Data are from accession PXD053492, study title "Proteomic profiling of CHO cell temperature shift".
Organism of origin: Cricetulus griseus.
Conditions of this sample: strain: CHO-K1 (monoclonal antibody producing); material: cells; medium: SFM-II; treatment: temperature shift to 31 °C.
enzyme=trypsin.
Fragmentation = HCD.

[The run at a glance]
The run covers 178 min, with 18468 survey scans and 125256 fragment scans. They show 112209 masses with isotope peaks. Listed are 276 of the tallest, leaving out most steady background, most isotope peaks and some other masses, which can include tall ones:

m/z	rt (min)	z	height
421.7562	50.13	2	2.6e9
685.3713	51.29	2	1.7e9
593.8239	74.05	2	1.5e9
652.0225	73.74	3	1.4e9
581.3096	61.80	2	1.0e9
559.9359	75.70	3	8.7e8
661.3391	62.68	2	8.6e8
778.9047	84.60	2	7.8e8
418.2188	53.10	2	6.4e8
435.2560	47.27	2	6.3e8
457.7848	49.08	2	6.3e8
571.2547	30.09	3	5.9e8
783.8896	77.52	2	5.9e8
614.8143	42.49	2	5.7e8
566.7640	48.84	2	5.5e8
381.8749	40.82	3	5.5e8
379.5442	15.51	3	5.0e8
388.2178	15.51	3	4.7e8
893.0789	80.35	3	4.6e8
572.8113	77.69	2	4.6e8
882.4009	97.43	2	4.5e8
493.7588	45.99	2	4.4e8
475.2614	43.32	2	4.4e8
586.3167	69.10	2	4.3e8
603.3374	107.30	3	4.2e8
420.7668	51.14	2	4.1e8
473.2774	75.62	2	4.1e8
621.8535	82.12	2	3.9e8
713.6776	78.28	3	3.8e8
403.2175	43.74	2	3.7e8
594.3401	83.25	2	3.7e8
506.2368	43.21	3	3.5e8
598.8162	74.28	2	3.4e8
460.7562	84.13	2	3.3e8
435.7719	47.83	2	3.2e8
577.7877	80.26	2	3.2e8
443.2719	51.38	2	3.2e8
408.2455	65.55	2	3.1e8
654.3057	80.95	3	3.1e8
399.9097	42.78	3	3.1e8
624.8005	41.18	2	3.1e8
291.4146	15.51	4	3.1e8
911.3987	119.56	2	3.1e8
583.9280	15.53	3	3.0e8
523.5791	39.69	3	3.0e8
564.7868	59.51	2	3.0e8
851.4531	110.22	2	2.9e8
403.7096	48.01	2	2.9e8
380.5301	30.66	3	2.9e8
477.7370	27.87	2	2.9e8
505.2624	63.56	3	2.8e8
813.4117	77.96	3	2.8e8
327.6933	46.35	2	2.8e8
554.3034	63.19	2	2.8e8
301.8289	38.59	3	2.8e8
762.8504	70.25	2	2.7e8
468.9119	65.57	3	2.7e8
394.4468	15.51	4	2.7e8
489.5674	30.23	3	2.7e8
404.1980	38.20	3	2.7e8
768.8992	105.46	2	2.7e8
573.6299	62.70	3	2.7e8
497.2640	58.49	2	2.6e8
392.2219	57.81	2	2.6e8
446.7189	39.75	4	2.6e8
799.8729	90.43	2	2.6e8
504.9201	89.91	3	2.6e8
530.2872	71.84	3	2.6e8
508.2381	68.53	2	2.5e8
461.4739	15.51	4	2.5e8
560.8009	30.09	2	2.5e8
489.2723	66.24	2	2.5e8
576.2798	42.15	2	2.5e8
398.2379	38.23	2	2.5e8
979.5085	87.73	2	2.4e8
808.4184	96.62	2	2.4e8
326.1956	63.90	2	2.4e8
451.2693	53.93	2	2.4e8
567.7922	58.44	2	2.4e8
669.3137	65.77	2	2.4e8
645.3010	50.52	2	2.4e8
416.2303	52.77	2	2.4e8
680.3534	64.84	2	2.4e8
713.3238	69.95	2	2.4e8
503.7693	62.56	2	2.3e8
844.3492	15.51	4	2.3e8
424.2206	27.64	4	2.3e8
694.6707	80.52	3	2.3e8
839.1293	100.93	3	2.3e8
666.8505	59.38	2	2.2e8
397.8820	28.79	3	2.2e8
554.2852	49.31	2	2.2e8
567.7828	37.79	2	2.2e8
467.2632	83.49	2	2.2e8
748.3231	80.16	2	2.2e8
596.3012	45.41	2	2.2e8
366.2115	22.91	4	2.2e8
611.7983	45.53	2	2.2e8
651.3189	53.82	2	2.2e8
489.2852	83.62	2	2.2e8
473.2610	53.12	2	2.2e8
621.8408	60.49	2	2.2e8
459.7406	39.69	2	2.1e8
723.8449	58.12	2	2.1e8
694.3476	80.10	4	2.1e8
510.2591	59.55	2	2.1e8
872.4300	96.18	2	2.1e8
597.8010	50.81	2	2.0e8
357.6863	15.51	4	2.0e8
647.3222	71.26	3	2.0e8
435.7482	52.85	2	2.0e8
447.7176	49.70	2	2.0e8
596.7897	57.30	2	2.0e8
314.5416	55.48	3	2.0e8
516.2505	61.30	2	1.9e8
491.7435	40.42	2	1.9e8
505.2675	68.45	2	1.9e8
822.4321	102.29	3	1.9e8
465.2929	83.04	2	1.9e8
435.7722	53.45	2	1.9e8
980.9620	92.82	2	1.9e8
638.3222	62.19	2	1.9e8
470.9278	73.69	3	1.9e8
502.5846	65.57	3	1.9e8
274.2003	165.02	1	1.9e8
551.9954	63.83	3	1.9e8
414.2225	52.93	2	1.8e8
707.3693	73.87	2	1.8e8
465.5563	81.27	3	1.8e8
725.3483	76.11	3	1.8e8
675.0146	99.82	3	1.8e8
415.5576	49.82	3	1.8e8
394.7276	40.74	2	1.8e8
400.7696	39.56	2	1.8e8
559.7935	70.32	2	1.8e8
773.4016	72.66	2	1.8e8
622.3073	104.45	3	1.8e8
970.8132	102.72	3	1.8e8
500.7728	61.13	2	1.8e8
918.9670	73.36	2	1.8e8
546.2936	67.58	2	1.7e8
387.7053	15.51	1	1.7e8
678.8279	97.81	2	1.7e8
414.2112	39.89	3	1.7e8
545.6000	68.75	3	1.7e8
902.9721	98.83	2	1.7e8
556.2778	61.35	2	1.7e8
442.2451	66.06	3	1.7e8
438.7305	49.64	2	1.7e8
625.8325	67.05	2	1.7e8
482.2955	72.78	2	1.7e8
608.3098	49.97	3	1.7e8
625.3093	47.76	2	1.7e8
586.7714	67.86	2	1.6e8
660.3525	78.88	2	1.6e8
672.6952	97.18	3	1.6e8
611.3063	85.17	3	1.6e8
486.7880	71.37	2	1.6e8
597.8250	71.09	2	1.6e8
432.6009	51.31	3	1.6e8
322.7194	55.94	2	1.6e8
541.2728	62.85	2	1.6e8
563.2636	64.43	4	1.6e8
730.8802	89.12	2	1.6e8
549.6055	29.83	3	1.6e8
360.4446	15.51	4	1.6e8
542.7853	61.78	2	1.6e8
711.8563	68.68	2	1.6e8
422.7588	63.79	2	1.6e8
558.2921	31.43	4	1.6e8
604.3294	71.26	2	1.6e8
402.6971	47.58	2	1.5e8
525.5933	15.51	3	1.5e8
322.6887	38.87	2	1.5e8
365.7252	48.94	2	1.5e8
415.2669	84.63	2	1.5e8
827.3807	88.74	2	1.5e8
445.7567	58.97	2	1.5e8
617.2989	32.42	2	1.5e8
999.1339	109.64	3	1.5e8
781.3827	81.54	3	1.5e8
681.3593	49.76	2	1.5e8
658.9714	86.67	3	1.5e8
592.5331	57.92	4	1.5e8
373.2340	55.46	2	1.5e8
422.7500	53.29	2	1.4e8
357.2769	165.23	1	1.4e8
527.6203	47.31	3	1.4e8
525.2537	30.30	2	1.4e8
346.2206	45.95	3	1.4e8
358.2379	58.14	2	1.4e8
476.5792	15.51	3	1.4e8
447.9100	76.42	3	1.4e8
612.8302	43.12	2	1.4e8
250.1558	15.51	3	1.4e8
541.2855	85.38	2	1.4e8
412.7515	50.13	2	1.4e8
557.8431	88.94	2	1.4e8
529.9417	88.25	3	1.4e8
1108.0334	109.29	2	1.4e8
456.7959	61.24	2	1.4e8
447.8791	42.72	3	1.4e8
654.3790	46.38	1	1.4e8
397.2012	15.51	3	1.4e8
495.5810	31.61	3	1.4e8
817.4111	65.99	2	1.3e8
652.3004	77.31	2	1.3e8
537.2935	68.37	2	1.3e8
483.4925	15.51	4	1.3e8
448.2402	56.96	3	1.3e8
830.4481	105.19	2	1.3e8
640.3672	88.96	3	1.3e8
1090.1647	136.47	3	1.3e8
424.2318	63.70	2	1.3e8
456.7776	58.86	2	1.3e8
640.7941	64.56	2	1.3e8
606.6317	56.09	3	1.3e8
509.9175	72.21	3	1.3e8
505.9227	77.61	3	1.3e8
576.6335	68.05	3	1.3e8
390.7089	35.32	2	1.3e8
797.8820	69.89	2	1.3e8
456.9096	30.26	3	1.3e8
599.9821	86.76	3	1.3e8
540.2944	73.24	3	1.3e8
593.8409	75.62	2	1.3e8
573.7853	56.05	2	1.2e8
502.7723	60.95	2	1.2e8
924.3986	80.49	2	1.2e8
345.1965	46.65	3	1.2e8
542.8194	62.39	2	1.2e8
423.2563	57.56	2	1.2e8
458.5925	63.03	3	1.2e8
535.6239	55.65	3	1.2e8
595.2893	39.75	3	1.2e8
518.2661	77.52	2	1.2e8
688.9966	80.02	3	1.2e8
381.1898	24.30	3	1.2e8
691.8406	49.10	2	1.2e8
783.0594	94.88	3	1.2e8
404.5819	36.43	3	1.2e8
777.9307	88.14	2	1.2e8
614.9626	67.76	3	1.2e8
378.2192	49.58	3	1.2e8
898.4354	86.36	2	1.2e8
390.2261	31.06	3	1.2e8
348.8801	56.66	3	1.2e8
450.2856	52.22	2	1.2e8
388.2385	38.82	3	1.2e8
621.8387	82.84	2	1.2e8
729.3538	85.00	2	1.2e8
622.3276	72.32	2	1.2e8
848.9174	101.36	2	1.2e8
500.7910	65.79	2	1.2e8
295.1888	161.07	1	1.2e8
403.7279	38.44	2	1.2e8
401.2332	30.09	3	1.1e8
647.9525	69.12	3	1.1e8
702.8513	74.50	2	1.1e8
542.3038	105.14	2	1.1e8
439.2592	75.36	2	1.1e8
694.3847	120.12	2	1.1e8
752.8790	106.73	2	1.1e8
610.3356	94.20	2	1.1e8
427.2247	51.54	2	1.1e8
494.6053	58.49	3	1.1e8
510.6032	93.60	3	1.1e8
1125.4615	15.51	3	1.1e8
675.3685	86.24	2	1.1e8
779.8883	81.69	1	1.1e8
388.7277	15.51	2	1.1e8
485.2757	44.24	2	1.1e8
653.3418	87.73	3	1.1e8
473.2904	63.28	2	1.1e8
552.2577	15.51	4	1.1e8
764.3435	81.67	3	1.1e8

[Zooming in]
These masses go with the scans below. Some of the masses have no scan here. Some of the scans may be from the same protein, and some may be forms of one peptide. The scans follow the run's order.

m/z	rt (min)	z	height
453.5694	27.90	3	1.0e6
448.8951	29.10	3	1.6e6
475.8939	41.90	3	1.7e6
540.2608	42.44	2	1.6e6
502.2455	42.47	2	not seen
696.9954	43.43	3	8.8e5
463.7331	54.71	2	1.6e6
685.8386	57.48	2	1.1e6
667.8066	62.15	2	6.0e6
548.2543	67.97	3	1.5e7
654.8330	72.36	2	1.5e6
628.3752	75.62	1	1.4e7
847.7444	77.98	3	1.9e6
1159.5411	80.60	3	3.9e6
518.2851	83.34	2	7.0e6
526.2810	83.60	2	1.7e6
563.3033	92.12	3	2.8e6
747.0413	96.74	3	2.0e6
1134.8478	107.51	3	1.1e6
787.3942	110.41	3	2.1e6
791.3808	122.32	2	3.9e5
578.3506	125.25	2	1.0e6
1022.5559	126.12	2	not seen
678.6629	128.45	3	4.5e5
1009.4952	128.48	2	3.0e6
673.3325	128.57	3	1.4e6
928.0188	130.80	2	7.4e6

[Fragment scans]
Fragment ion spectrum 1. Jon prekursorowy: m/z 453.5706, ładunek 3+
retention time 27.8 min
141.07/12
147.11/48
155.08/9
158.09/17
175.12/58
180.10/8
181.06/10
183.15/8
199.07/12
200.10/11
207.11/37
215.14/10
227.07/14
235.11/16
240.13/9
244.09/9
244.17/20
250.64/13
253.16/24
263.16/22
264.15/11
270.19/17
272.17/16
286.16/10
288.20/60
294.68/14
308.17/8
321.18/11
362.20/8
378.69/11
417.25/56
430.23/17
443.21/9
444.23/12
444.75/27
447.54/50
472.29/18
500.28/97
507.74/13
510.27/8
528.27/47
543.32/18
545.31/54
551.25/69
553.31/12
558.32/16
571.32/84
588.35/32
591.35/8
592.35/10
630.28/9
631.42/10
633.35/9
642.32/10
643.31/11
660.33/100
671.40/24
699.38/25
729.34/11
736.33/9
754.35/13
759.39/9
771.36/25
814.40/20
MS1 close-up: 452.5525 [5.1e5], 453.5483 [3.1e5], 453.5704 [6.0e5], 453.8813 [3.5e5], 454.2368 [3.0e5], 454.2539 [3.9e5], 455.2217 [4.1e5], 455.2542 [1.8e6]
Proposed peptides:
  LRTEAQDQELR (0.99)
Source protein: FYVE and coiled-coil domain-containing protein 1 (I79_015451, G3HWT7)
Peak annotations: 175.12 is y1 +R | 288.20 is y2 +L | 417.25 is y3 +E | 545.31 is y4 +Q | 660.33 is y5 +D | 270.19 is b2 +LR | 500.28 is b4 +TE | 250.64 is b4++ | 571.32 is b5 +A | 286.16 is b5++ | 699.38 is b6 +Q | 814.40 is b7 +D | 158.09 is y1-NH3 | 528.27 is y4-NH3 | 264.15 is y4-H2O++ | 642.32 is y5-H2O | 771.36 is y6-NH3 | 253.16 is b2-NH3 | 553.31 is b5-H2O | 472.29 is a4 | 543.32 is a5 | 200.10 is AQ internal | 244.09 is QD internal

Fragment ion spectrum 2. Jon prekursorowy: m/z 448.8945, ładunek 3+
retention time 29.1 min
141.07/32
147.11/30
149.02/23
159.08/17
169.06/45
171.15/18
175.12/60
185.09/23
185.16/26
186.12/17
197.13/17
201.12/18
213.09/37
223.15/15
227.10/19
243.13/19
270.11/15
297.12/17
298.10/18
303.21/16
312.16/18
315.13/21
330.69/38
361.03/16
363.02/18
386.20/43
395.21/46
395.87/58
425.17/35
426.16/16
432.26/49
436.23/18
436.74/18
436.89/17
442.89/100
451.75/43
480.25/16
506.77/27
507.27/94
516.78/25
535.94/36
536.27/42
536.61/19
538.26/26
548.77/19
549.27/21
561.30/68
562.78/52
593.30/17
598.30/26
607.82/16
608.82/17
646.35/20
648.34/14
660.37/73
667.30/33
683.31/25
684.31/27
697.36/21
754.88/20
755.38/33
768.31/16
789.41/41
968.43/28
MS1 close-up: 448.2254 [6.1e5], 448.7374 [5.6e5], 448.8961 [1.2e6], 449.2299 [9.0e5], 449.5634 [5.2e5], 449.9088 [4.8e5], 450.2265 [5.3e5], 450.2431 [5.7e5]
Proposed peptides:
  QGEQLEVEKER (0.99)
Source protein: FYVE and coiled-coil domain-containing protein 1 (I79_015451, G3HWT7)
Peak annotations: 175.12 is y1 +R | 432.26 is y3 +KE | 561.30 is y4 +E | 660.37 is y5 +V | 330.69 is y5++ | 789.41 is y6 +E | 395.21 is y6++ | 451.75 is y7++ +L | 315.13 is b3 +QGE | 386.20 is y6-H2O++ | 506.77 is y8-H2O++ | 507.27 is y8-NH3++ | 169.06 is b2-NH3 | 297.12 is b3-H2O | 298.10 is b3-NH3 | 425.17 is b4-H2O | 426.16 is b4-NH3 | 538.26 is b5-H2O | 667.30 is b6-H2O | 442.89 is precursor-H2O+++ | 243.13 is LE internal

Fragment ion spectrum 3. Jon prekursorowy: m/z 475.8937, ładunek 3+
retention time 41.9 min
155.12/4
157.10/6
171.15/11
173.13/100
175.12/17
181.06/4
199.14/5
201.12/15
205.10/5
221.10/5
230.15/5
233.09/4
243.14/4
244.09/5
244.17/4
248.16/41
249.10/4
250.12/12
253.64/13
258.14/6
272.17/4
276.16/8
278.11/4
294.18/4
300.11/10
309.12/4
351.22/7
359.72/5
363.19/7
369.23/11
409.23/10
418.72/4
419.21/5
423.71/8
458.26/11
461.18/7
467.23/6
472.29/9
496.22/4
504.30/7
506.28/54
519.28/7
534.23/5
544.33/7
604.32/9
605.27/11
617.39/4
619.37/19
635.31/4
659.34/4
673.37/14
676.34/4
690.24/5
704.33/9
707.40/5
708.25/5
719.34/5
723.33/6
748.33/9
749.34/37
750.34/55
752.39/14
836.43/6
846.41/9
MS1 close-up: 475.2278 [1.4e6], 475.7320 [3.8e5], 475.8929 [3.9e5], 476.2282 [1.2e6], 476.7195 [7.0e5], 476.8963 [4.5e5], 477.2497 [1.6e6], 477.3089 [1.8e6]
Proposed peptides:
  NM[Oxidation]AQC[Carbamidomethyl]SVLPPRH (0.90)
Source protein: S-methyl-5'-thioadenosine phosphorylase (Mtap, A0A8C2MQT0)
Peak annotations: 409.23 is y3 +PRH | 506.28 is y4 +P | 253.64 is y4++ | 619.37 is y5 +L | 359.72 is y6++ +V | 461.18 is b4 | 708.25 is b6 +C[Carbamidomethyl]S | 351.22 is y6-NH3++ | 690.24 is b6-H2O

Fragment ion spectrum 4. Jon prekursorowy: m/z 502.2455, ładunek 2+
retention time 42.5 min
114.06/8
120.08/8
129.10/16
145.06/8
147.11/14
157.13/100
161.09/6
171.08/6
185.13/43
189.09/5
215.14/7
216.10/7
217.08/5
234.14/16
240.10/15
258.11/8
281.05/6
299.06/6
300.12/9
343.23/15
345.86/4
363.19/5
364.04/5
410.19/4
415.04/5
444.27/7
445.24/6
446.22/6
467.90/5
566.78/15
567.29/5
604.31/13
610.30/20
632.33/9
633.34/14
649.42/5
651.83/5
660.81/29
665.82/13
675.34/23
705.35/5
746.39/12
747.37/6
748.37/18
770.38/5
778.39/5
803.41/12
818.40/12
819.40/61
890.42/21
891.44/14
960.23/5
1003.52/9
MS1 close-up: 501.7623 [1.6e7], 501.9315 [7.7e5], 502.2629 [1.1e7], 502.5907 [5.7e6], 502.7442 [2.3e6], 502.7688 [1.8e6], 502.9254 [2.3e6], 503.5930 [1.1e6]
Proposed peptides:
  [Acetyl]-ASGAAC[Carbamidomethyl]TPVK (0.99)
Source protein: S-methyl-5'-thioadenosine phosphorylase (Mtap, A0A8C2MQT0)
Peak annotations: 147.11 is y1 +K | 343.23 is y3 +PV | 604.31 is y5 +C[Carbamidomethyl]T | 675.34 is y6 +A | 746.39 is y7 +A | 803.41 is y8 +G | 890.42 is y9 +S | 114.06 is b1 +[Acetyl]-A | 258.11 is b3 +SG | 129.10 is y1-H2O | 240.10 is b3-H2O | 216.10 is SGA internal

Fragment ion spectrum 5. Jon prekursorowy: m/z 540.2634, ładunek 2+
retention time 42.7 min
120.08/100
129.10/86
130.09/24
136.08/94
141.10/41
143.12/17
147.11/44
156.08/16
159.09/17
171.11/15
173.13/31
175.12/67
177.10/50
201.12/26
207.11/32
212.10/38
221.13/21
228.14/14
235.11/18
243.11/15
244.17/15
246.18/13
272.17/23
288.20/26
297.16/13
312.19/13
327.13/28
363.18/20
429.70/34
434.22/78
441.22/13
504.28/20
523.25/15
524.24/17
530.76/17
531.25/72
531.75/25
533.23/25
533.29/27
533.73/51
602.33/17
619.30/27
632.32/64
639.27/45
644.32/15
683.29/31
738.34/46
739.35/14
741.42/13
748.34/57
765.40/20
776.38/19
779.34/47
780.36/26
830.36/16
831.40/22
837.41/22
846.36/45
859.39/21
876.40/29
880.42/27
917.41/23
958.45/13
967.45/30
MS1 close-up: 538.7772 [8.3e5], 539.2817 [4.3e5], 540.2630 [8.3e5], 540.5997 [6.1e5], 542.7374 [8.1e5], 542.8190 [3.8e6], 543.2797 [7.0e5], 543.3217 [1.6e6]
Proposed peptides:
  QNVVDDYAR (0.90)
Source protein: Alpha-mannosidase (H671_3g9977, A0A061IEI3)
Peak annotations: 175.12 is y1 +R | 524.24 is y4 +DYA | 639.27 is y5 +D | 738.34 is y6 +V | 837.41 is y7 +V | 243.11 is b2 +QN | 531.25 is precursor-H2O++ | 531.75 is precursor-NH3++ | 136.08 is imm. Y

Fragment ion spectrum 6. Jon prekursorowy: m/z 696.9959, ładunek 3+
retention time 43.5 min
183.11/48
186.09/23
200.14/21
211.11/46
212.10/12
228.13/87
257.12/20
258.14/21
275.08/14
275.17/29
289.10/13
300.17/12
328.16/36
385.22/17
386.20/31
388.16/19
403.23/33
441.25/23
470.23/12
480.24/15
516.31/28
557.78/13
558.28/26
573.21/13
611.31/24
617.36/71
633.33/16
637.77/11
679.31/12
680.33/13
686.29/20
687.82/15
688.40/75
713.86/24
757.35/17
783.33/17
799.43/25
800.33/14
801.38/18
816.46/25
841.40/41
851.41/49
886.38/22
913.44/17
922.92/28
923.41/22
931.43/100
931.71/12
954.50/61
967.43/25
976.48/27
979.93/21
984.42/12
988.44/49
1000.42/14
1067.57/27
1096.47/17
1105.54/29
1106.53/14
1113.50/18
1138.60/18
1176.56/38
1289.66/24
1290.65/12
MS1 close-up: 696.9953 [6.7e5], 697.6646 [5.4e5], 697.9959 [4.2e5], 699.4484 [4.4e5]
Proposed peptides:
  LNC[Carbamidomethyl]TSSHLAEC[Carbamidomethyl]QATLQQK (0.99)
Source protein: FYVE and coiled-coil domain-containing protein 1 (I79_015451, G3HWT7)
Peak annotations: 275.17 is y2 +QK | 403.23 is y3 +Q | 516.31 is y4 +L | 617.36 is y5 +T | 688.40 is y6 +A | 816.46 is y7 +Q | 976.48 is y8 +C[Carbamidomethyl] | 1105.54 is y9 +E | 1176.56 is y10 +A | 1289.66 is y11 +L | 713.86 is y12++ +H | 851.41 is y15++ +TSS | 931.43 is y16++ +C[Carbamidomethyl] | 988.44 is y17++ +N | 228.13 is b2 +LN | 388.16 is b3 +C[Carbamidomethyl] | 800.33 is b7 | 913.44 is b8 +L | 1113.50 is b10 +AE | 258.14 is y2-NH3 | 385.22 is y3-H2O | 386.20 is y3-NH3 | 799.43 is y7-NH3 | 480.24 is y8-NH3++ | 922.92 is y16-NH3++ | 979.93 is y17-NH3++ | 211.11 is b2-NH3 | 967.43 is b9-NH3 | 1096.47 is b10-NH3 | 200.14 is a2 | 257.12 is QQ internal | 275.08 is NC[Carbamidomethyl] internal | 289.10 is C[Carbamidomethyl]Q internal

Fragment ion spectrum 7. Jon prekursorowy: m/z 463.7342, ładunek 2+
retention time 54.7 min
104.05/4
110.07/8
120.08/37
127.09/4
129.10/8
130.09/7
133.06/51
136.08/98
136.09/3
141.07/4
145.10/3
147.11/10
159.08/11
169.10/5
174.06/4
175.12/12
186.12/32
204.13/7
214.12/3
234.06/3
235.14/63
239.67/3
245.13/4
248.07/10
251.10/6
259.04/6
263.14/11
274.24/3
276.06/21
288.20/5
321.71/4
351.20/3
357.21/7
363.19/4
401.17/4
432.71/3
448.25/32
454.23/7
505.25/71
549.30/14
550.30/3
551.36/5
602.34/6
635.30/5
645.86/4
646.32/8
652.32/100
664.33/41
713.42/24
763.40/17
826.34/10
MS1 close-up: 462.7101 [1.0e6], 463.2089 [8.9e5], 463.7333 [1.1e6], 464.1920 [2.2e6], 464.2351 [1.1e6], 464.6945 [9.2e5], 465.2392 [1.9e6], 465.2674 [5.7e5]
Proposed peptides:
  YVDTPFGK (0.99)
Source protein: S-methyl-5'-thioadenosine phosphorylase (Mtap, A0A8C2MQT0)
Peak annotations: 147.11 is y1 +K | 204.13 is y2 +G | 351.20 is y3 +F | 448.25 is y4 +P | 549.30 is y5 +T | 664.33 is y6 +D | 763.40 is y7 +V | 263.14 is b2 +YV | 129.10 is y1-H2O | 130.09 is y1-NH3 | 186.12 is y2-H2O | 646.32 is y6-H2O | 245.13 is b2-H2O | 235.14 is a2 | 120.08 is imm. F | 136.08 is imm. Y

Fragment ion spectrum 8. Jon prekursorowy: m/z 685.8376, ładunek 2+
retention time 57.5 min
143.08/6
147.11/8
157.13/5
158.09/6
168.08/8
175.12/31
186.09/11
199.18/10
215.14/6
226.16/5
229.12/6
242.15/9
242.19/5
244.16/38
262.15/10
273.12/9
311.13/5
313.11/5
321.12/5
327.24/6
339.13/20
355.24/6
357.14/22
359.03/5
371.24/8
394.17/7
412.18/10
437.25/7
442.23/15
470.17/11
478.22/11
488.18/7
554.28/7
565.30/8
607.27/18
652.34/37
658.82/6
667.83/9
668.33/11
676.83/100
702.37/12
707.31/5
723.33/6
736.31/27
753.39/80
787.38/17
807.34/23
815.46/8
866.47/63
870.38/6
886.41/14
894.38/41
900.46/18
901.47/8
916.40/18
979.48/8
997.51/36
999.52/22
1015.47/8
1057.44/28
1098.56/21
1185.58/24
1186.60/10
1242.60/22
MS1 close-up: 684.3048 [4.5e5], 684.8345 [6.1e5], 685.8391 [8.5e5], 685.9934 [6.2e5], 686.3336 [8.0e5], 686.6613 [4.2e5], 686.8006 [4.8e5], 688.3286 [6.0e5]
Proposed peptides:
  QGSTMLTSQYVR (0.99)
Source protein: Lectin, mannose-binding 2 (Lman2, G3H177)
Peak annotations: 175.12 is y1 +R | 437.25 is y3 +YV | 565.30 is y4 +Q | 652.34 is y5 +S | 753.39 is y6 +T | 866.47 is y7 +L | 997.51 is y8 +M | 1098.56 is y9 +T | 1185.58 is y10 +S | 1242.60 is y11 +G | 186.09 is b2 +QG | 273.12 is b3 +S | 979.48 is y8-H2O | 168.08 is b2-H2O | 357.14 is b4-NH3 | 488.18 is b5-NH3 | 916.40 is b9-H2O | 158.09 is a2 | 676.83 is precursor-H2O++ | 215.14 is LT internal | 478.22 is SQYV internal

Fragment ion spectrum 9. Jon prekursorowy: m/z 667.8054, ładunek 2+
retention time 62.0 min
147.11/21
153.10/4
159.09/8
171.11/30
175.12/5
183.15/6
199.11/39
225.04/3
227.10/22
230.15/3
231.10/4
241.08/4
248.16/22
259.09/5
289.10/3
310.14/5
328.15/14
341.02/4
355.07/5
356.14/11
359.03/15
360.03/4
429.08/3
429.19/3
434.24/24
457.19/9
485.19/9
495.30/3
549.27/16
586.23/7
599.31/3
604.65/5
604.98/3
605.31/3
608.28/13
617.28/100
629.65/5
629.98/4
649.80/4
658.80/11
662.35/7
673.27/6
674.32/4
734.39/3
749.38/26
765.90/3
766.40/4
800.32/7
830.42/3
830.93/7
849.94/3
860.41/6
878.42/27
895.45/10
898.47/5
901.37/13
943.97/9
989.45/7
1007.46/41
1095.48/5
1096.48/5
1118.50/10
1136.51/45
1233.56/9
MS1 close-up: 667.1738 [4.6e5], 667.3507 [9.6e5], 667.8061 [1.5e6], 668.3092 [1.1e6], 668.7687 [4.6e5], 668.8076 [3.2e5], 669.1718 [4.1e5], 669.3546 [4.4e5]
Proposed peptides:
  TPEEESIDWTK (0.99)
Source protein: Lectin, mannose-binding 2 (Lman2, G3H177)
Peak annotations: 147.11 is y1 +K | 248.16 is y2 +T | 434.24 is y3 +W | 549.27 is y4 +D | 662.35 is y5 +I | 749.38 is y6 +S | 878.42 is y7 +E | 1007.46 is y8 +E | 1136.51 is y9 +E | 1233.56 is y10 +P | 617.28 is y10++ | 199.11 is b2 +TP | 328.15 is b3 +E | 457.19 is b4 +E | 586.23 is b5 +E | 673.27 is b6 +S | 901.37 is b8 +ID | 230.15 is y2-H2O | 860.41 is y7-H2O | 989.45 is y8-H2O | 1118.50 is y9-H2O | 608.28 is y10-H2O++ | 310.14 is b3-H2O | 171.11 is a2 | 429.19 is a4 | 658.80 is precursor-H2O++ | 227.10 is PE internal | 231.10 is EE-CO internal | 241.08 is EE-H2O internal | 259.09 is EE internal | 356.14 is PEE internal | 485.19 is PEEE internal | 159.09 is imm. W

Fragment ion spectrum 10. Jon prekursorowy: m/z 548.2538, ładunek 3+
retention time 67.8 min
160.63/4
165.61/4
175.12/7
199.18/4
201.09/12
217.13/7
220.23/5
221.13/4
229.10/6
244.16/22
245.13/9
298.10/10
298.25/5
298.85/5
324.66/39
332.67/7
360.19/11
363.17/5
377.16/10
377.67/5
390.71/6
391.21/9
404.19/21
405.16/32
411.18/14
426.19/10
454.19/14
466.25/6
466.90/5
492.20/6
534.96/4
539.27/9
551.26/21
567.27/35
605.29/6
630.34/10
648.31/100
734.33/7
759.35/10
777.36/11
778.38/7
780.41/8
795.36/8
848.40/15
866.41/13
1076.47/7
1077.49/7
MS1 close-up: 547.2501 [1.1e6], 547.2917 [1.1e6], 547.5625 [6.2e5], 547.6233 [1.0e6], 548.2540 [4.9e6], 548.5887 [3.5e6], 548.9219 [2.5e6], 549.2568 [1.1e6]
Proposed peptides:
  GVC[Carbamidomethyl]HIPMAEPFC[Carbamidomethyl]PK (0.99)
Source protein: S-methyl-5'-thioadenosine phosphorylase (Mtap, A0A8C2MQT0)
Peak annotations: 244.16 is y2 +PK | 404.19 is y3 +C[Carbamidomethyl] | 551.26 is y4 +F | 648.31 is y5 +P | 324.66 is y5++ | 777.36 is y6 +E | 848.40 is y7 +A | 1076.47 is y9 +PM | 454.19 is b4 | 567.27 is b5 +I | 332.67 is b6++ +P | 795.36 is b7 +M | 866.41 is b8 +A | 759.35 is y6-H2O | 426.19 is a4 | 539.27 is a5 | 201.09 is AE internal | 217.13 is PF-CO internal | 229.10 is PM internal | 245.13 is PF internal | 298.10 is C[Carbamidomethyl]H internal | 405.16 is PFC[Carbamidomethyl] internal | 411.18 is C[Carbamidomethyl]HI internal

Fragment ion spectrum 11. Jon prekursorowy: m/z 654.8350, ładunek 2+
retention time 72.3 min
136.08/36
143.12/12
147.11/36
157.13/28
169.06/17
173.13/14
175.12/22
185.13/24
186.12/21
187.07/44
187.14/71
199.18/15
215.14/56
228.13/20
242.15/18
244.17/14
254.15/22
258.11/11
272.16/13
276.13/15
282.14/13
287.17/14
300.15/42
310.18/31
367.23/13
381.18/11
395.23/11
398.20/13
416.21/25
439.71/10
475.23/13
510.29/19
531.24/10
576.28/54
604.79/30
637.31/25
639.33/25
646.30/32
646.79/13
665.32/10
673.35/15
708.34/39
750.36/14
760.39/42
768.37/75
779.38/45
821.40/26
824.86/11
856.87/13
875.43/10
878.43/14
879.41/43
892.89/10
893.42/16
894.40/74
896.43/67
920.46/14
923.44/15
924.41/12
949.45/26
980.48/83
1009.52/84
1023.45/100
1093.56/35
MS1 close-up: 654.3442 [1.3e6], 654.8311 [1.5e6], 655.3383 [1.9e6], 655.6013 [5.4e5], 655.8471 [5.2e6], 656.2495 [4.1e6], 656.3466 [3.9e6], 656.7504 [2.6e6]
Proposed peptides:
  EGILQEESIYK (0.99)
Source protein: FYVE and coiled-coil domain-containing protein 1 (I79_015451, G3HWT7)
Peak annotations: 147.11 is y1 +K | 310.18 is y2 +Y | 510.29 is y4 +SI | 639.33 is y5 +E | 768.37 is y6 +E | 896.43 is y7 +Q | 1009.52 is y8 +L | 187.07 is b2 +EG | 300.15 is b3 +I | 750.36 is y6-H2O | 878.43 is y7-H2O | 879.41 is y7-NH3 | 439.71 is y7-H2O++ | 169.06 is b2-H2O | 282.14 is b3-H2O | 395.23 is b4-H2O | 272.16 is a3 | 136.08 is imm. Y

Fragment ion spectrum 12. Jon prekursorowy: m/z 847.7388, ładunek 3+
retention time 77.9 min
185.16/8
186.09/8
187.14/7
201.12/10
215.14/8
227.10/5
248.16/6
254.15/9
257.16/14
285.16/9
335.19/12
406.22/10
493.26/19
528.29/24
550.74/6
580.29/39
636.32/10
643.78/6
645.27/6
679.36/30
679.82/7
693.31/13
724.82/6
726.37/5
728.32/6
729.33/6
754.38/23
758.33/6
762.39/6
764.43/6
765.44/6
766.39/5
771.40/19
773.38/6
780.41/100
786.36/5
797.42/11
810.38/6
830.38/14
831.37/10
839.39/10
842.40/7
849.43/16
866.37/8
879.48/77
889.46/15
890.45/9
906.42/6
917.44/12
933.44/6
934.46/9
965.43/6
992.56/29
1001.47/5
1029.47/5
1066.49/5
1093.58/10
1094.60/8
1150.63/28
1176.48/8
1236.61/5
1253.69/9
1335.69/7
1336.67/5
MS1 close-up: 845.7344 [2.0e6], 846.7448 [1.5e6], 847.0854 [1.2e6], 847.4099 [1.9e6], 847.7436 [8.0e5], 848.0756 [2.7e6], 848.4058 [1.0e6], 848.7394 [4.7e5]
Proposed peptides: not identified

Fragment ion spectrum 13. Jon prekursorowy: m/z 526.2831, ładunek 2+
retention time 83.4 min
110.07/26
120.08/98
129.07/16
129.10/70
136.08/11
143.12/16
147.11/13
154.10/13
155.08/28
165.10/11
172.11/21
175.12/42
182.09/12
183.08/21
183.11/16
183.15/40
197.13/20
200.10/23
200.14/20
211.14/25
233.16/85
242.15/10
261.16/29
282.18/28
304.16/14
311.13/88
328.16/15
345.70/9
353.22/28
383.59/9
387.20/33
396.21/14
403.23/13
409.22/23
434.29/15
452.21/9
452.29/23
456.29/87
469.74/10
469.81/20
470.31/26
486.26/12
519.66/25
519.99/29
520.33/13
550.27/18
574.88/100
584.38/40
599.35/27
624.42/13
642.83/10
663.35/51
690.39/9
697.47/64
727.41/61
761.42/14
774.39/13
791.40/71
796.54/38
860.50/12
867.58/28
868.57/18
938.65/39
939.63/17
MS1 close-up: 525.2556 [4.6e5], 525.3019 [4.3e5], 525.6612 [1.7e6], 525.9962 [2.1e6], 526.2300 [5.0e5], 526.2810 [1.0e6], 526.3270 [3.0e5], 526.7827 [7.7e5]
Proposed peptides:
  LFQLM[Oxidation]VER (0.99)
Source protein: Lectin, mannose-binding 2 (Lman2, G3H177)
Peak annotations: 175.12 is y1 +R | 304.16 is y2 +E | 403.23 is y3 +V | 550.27 is y4 +M[Oxidation] | 663.35 is y5 +L | 791.40 is y6 +Q | 469.74 is y7++ +F | 261.16 is b2 +LF | 486.26 is y4-CH4SO | 599.35 is y5-CH4SO | 727.41 is y6-CH4SO | 774.39 is y6-NH3 | 387.20 is y6-H2O++ | 233.16 is a2 | 120.08 is imm. F
Apparently also in the isolation window: QAQVPLAAVIKPLAR/3 at m/z 525.66, with 200.10 is b2 | 328.16 is b3 | 456.29 is y4 | 584.38 is y5 | 697.47 is y6 | 796.54 is y7

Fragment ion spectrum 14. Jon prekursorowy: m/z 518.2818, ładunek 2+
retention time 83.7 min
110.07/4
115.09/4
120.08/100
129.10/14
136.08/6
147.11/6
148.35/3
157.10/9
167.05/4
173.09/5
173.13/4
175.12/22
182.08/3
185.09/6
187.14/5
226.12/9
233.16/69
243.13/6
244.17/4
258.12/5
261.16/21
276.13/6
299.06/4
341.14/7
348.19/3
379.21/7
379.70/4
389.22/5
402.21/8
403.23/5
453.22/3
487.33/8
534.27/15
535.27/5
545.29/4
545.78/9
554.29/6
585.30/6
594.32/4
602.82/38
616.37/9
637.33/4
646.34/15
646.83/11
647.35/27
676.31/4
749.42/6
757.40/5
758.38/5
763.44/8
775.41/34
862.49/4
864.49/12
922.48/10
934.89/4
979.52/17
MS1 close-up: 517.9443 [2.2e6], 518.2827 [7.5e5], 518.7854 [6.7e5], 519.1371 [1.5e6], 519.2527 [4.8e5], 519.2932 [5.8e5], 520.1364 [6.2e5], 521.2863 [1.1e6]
Against scan 13, this peptide measures about 16.00 Da lighter. Recurring here: that scan's b2, y1 and y3. Shifted by that mass: scan 13's y4 to 534.27, y5 to 647.35, y6 to 775.41.
Proposed peptides:
  LFQLMVER (0.99)
Source protein: Lectin, mannose-binding 2 (Lman2, G3H177)
Peak annotations: 175.12 is y1 +R | 403.23 is y3 +VE | 534.27 is y4 +M | 647.35 is y5 +L | 775.41 is y6 +Q | 922.48 is y7 +F | 261.16 is b2 +LF | 389.22 is b3 +Q | 757.40 is y6-H2O | 758.38 is y6-NH3 | 379.21 is y6-H2O++ | 233.16 is a2 | 276.13 is FQ internal | 120.08 is imm. F
Apparently also in the isolation window: FLSPQDTFEALKR/3 at m/z 517.94, with 348.19 is b3 | 487.33 is y4 | 616.37 is y5 | 763.44 is y6 | 864.49 is y7 | 979.52 is y8

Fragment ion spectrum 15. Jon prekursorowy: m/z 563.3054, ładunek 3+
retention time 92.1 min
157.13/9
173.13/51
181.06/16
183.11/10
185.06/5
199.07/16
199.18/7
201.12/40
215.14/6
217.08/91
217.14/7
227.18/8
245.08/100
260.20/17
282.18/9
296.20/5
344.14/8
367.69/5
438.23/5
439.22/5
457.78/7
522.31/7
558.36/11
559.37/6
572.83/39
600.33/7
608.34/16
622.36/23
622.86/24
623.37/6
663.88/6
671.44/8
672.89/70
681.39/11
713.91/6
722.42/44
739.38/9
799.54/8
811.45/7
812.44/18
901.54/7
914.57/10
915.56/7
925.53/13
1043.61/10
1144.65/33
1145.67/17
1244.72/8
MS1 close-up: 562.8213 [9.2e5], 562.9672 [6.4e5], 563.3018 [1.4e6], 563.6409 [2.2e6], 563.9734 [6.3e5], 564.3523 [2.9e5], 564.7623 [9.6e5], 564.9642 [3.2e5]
Proposed peptides:
  DEVTVTEDKINALIK (0.99)
Source protein: Large ribosomal subunit protein P1 (Rplp1, A0A8C2MV50)
Peak annotations: 260.20 is y2 +IK | 558.36 is y5 +NAL | 671.44 is y6 +I | 799.54 is y7 +K | 914.57 is y8 +D | 457.78 is y8++ | 1043.61 is y9 +E | 522.31 is y9++ | 1144.65 is y10 +T | 572.83 is y10++ | 622.36 is y11++ +V | 672.89 is y12++ +T | 722.42 is y13++ +V | 245.08 is b2 +DE | 344.14 is b3 +V | 663.88 is y12-H2O++ | 713.91 is y13-NH3++ | 217.08 is a2 | 173.13 is VT-CO internal | 183.11 is VT-H2O internal | 199.18 is LI-CO internal | 201.12 is VT internal | 227.18 is LI internal | 622.86 is y11++ M+1

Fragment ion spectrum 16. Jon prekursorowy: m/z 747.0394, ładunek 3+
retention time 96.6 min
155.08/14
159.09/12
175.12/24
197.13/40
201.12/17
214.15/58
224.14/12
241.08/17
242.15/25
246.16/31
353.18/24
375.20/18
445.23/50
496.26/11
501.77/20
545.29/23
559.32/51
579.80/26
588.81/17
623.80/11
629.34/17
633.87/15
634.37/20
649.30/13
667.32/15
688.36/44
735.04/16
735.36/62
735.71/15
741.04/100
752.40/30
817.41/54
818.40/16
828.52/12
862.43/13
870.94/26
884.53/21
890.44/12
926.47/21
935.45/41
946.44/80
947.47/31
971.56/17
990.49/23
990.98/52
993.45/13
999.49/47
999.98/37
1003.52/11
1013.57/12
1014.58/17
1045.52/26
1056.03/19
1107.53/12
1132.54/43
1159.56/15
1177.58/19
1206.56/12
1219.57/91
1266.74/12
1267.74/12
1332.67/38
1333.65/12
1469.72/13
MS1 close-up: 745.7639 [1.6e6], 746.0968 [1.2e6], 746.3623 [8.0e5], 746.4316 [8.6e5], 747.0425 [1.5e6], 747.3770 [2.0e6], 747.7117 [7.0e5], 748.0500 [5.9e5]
Proposed peptides:
  QLQESLAHLSSVEEELAEAR (0.99)
Source protein: FYVE and coiled-coil domain-containing protein 1 (I79_015451, G3HWT7)
Peak annotations: 175.12 is y1 +R | 246.16 is y2 +A | 375.20 is y3 +E | 559.32 is y5 +LA | 688.36 is y6 +E | 817.41 is y7 +E | 946.44 is y8 +E | 1045.52 is y9 +V | 1132.54 is y10 +S | 1219.57 is y11 +S | 1332.67 is y12 +L | 1469.72 is y13 +H | 735.36 is y13++ | 870.94 is y16++ +SLA | 935.45 is y17++ +E | 999.49 is y18++ +Q | 1056.03 is y19++ +L | 242.15 is b2 +QL | 862.43 is y16-NH3++ | 926.47 is y17-H2O++ | 990.49 is y18-H2O++ | 990.98 is y18-NH3++ | 224.14 is b2-H2O | 353.18 is b3-NH3 | 752.40 is b7-H2O | 890.44 is b8-NH3 | 445.23 is b8-H2O++ | 1003.52 is b9-NH3 | 501.77 is b9-H2O++ | 545.29 is b10-H2O++ | 1177.58 is b11-NH3 | 588.81 is b11-H2O++ | 214.15 is a2 | 741.04 is precursor-H2O+++ | 201.12 is SL internal

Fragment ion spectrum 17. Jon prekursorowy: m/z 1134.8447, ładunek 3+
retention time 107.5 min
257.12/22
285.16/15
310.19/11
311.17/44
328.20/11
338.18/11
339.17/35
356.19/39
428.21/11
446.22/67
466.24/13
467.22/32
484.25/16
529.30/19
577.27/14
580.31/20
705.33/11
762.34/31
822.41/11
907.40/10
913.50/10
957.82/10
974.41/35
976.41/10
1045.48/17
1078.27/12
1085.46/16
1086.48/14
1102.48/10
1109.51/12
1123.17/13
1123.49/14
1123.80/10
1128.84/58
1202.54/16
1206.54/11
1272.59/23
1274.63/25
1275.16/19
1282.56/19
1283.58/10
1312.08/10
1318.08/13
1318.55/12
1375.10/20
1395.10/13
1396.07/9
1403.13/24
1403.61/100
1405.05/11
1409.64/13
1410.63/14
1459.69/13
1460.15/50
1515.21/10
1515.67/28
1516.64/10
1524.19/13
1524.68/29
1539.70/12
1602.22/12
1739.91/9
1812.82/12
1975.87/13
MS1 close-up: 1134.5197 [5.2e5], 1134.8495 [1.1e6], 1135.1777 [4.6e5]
Proposed peptides: no reliable match

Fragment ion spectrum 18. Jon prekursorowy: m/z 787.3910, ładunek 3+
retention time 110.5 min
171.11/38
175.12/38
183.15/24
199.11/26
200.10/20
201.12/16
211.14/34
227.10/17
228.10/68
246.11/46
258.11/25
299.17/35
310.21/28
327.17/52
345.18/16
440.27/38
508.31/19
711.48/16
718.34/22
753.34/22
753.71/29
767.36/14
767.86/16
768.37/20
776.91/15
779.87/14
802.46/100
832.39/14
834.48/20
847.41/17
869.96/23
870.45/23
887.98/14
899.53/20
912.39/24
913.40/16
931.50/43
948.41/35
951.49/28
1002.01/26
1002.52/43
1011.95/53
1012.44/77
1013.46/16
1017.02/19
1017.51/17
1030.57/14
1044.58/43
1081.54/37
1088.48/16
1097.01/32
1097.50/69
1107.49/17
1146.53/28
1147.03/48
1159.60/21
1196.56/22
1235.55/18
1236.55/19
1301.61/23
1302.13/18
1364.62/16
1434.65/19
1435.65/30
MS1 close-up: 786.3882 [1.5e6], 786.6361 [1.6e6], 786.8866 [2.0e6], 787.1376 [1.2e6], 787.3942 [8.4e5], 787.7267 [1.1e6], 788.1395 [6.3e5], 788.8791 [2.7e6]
Proposed peptides:
  TPEEESIDWTKIEPGVNFLR (0.90)
Source protein: Lectin, mannose-binding 2 (Lman2, G3H177)
Peak annotations: 175.12 is y1 +R | 802.46 is y7 | 931.50 is y8 +E | 1044.58 is y9 +I | 887.98 is y15++ | 1017.02 is y17++ +EE | 1081.54 is y18++ +E | 753.71 is y19+++ +P | 199.11 is b2 +TP | 779.87 is b13++ | 171.11 is a2
Apparently also in the isolation window: SGTVPTPLVVGLGAAC[Carbamidomethyl]EVAQQEMEYDHKR/4 at m/z 786.38, with 246.11 is b3 | 345.18 is b4 | 440.27 is y3 | 1107.49 is y8 | 1235.55 is y9 | 1434.65 is y11

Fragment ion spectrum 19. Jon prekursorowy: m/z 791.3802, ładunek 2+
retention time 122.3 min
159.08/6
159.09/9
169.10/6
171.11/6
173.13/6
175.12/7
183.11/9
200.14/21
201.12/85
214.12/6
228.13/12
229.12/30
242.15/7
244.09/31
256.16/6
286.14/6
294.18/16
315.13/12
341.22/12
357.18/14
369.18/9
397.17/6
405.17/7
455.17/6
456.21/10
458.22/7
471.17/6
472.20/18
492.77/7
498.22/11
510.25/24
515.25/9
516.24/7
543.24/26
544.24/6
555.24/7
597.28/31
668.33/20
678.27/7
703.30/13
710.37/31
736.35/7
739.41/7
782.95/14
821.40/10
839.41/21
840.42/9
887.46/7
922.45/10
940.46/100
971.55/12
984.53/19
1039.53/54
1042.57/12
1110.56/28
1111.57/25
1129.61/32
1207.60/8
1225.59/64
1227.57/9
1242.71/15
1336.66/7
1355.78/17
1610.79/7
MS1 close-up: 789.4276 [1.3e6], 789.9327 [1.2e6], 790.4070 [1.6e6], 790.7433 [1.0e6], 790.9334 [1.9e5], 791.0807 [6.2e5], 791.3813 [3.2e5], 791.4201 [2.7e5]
Proposed peptides:
  DLQDAVTELSSEFK (0.99)
Source protein: FYVE and coiled-coil domain-containing protein 1 (I79_015451, G3HWT7)
Peak annotations: 294.18 is y2 +FK | 510.25 is y4 +SE | 597.28 is y5 +S | 710.37 is y6 +L | 839.41 is y7 +E | 940.46 is y8 +T | 1039.53 is y9 +V | 1110.56 is y10 +A | 1225.59 is y11 +D | 229.12 is b2 +DL | 357.18 is b3 +Q | 472.20 is b4 +D | 543.24 is b5 +A | 821.40 is y7-H2O | 922.45 is y8-H2O | 1207.60 is y11-H2O | 668.33 is y12-H2O++ | 455.17 is b4-NH3 | 201.12 is a2 | 515.25 is a5 | 171.11 is AV internal | 242.15 is LQ internal | 244.09 is QD internal | 286.14 is DAV internal | 315.13 is QDA internal

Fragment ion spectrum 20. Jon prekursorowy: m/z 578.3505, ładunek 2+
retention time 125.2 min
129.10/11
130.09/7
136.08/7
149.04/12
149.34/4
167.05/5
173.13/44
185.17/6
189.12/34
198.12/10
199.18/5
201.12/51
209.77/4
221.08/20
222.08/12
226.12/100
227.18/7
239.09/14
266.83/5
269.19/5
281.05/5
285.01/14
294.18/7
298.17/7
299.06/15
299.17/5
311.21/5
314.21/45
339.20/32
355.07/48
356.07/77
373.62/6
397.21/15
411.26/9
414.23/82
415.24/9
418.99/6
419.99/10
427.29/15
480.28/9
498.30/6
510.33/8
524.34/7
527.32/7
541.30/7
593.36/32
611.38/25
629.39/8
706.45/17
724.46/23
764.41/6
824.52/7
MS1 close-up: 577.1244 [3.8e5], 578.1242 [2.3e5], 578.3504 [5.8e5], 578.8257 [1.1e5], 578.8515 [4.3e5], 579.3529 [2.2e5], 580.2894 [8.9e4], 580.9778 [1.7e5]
Proposed peptides:
  SLLLTTIPQIG (0.99)
Source protein: S-methyl-5'-thioadenosine phosphorylase (Mtap, A0A8C2MQT0)
Peak annotations: 189.12 is y2 +IG | 414.23 is y4 +PQ | 201.12 is b2 +SL | 314.21 is b3 +L | 427.29 is b4 +L | 629.39 is b6 +TT | 299.17 is y3-H2O | 397.21 is y4-NH3 | 510.33 is b5-H2O | 611.38 is b6-H2O | 724.46 is b7-H2O | 173.13 is a2 | 339.20 is IPQ internal

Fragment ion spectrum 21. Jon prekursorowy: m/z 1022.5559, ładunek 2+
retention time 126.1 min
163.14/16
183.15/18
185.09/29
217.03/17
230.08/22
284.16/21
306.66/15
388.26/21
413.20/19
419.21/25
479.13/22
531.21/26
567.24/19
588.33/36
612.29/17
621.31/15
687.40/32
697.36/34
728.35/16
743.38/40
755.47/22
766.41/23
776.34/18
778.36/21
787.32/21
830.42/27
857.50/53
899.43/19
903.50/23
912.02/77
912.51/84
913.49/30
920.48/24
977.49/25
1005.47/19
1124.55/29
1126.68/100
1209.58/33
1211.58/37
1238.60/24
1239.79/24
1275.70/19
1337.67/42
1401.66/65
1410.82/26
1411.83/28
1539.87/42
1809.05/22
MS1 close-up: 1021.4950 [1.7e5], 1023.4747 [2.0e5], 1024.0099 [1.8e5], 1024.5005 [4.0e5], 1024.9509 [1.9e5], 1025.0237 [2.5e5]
Proposed peptides:
  GYPSVEGNIGLVGLVAELQK at M+1 (0.90)
Source protein: FYVE and coiled-coil domain-containing protein 1 (I79_015451, G3HWT7)
Peak annotations: 388.26 is y3 +LQK | 588.33 is y5 +AE | 687.40 is y6 +V | 857.50 is y8 +GL | 1126.68 is y11 +GLV | 1239.79 is y12 +I | 1410.82 is y14 +GN | 1539.87 is y15 +E | 912.02 is y18++ +PSV | 903.50 is y18-NH3++ | 787.32 is b8-NH3 | 899.43 is b9-H2O | 284.16 is PSV internal | 413.20 is PSVE internal | 1411.83 is y14 M+1

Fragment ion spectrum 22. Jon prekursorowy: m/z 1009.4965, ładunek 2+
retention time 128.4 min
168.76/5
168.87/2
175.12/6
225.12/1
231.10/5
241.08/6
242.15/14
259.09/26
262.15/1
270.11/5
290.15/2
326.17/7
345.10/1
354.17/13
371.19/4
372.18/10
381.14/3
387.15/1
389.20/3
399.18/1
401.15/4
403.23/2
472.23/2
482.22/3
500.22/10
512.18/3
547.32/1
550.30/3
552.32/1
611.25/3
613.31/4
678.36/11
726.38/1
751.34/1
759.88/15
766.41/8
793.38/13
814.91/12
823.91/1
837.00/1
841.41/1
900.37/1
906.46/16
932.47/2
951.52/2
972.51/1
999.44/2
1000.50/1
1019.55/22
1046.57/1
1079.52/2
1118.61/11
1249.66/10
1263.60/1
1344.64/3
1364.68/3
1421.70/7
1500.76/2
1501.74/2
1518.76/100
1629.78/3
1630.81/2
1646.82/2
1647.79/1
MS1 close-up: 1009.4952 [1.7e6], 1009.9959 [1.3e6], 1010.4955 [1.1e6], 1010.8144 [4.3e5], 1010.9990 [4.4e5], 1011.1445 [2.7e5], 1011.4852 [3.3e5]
Proposed peptides:
  EEIQPGDMVIIDQFIDR (0.99)
Source protein: S-methyl-5'-thioadenosine phosphorylase (Mtap, A0A8C2MQT0)
Peak annotations: 175.12 is y1 +R | 290.15 is y2 +D | 403.23 is y3 +I | 550.30 is y4 +F | 678.36 is y5 +Q | 793.38 is y6 +D | 906.46 is y7 +I | 1019.55 is y8 +I | 1118.61 is y9 +V | 1249.66 is y10 +M | 1364.68 is y11 +D | 1421.70 is y12 +G | 1518.76 is y13 +P | 759.88 is y13++ | 1646.82 is y14 +Q | 823.91 is y14++ | 259.09 is b2 +EE | 372.18 is b3 +I | 900.37 is b8 | 999.44 is b9 +V | 1500.76 is y13-H2O | 1501.74 is y13-NH3 | 1629.78 is y14-NH3 | 814.91 is y14-H2O++ | 241.08 is b2-H2O | 354.17 is b3-H2O | 482.22 is b4-H2O | 231.10 is a2 | 1000.50 is precursor-H2O++ | 242.15 is IQ internal | 270.11 is PGD internal | 371.19 is EIQ internal | 401.15 is PGDM internal

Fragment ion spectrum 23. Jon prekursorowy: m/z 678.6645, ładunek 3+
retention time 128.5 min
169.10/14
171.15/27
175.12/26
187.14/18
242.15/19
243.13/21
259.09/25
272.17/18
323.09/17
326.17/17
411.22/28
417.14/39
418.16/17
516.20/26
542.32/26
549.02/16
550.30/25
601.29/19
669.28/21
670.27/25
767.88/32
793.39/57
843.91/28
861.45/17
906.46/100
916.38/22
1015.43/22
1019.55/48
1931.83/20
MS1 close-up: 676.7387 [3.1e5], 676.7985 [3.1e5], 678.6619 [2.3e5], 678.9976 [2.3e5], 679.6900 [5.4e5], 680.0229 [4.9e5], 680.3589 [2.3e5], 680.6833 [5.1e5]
Compared with scan 22, this peptide measures about 15.99 Da heavier. Recurring here: that scan's b2, y1, y4, y6, y7 and y8. Moved by the same mass, divided by the ion's charge: that scan's b8 to 916.38, b9 to 1015.43, y13++ to 767.88.
Proposed peptides:
  EEIQPGDM[Oxidation]VIIDQFIDR (0.98)
Source protein: S-methyl-5'-thioadenosine phosphorylase (Mtap, A0A8C2MQT0)
Peak annotations: 175.12 is y1 +R | 550.30 is y4 +FID | 793.39 is y6 +DQ | 906.46 is y7 +I | 1019.55 is y8 +I | 767.88 is y13++ | 259.09 is b2 +EE | 916.38 is b8 | 1015.43 is b9 +V | 242.15 is IQ internal | 243.13 is EI internal | 417.14 is PGDM[Oxidation] internal

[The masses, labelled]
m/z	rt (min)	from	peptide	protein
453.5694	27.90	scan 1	LRTEAQDQELR	FYVE and coiled-coil domain-containing protein 1 (G3HWT7)
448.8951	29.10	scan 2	QGEQLEVEKER	FYVE and coiled-coil domain-containing protein 1 (G3HWT7)
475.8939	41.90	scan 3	NM[Oxidation]AQC[Carbamidomethyl]SVLPPRH	Mtap
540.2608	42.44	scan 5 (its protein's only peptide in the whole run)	QNVVDDYAR	Alpha-mannosidase (A0A061IEI3) (rests on one peptide)
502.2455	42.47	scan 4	[Acetyl]-ASGAAC[Carbamidomethyl]TPVK	Mtap
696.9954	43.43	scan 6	LNC[Carbamidomethyl]TSSHLAEC[Carbamidomethyl]QATLQQK	FYVE and coiled-coil domain-containing protein 1 (G3HWT7)
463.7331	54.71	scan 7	YVDTPFGK	Mtap
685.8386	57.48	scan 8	QGSTMLTSQYVR	Lman2
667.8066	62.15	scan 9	TPEEESIDWTK	Lman2
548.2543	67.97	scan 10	GVC[Carbamidomethyl]HIPMAEPFC[Carbamidomethyl]PK	Mtap
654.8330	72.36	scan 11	EGILQEESIYK	FYVE and coiled-coil domain-containing protein 1 (G3HWT7)
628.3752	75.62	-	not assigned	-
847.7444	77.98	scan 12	not assigned	-
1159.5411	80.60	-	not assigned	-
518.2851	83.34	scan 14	LFQLMVER	Lman2
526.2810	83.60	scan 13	LFQLM[Oxidation]VER	Lman2
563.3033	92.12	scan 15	DEVTVTEDKINALIK	Rplp1
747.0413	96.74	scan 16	QLQESLAHLSSVEEELAEAR	FYVE and coiled-coil domain-containing protein 1 (G3HWT7)
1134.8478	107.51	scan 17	not assigned	-
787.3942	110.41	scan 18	TPEEESIDWTKIEPGVNFLR	Lman2
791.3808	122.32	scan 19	DLQDAVTELSSEFK	FYVE and coiled-coil domain-containing protein 1 (G3HWT7)
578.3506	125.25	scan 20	SLLLTTIPQIG	Mtap
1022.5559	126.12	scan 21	GYPSVEGNIGLVGLVAELQK at M+1	FYVE and coiled-coil domain-containing protein 1 (G3HWT7)
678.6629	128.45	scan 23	EEIQPGDM[Oxidation]VIIDQFIDR	Mtap
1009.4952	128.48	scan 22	EEIQPGDMVIIDQFIDR	Mtap
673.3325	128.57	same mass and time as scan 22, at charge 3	EEIQPGDMVIIDQFIDR	Mtap
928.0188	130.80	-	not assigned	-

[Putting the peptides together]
- Scans 1, 2, 6, 11, 16, 19 and 21: 7 peptides of FYVE and coiled-coil domain-containing protein 1 (I79_015451, G3HWT7). These scans cover residues 54-67, 307-337, 493-512, 736-746, 862-872 and 1070-1087 of its 1488 residues.
- Scans 3, 4, 7, 10, 20, 22 and 23: 6 peptides of S-methyl-5'-thioadenosine phosphorylase (Mtap, A0A8C2MQT0). These scans cover residues 2-11, 33-40, 100-116, 134-147, 249-259 and 272-283 of its 283 residues.
- Scans 8, 9, 13, 14 and 18: 4 peptides of Lectin, mannose-binding 2 (Lman2, G3H177). These scans cover residues 78-89 and 273-300 of its 356 residues.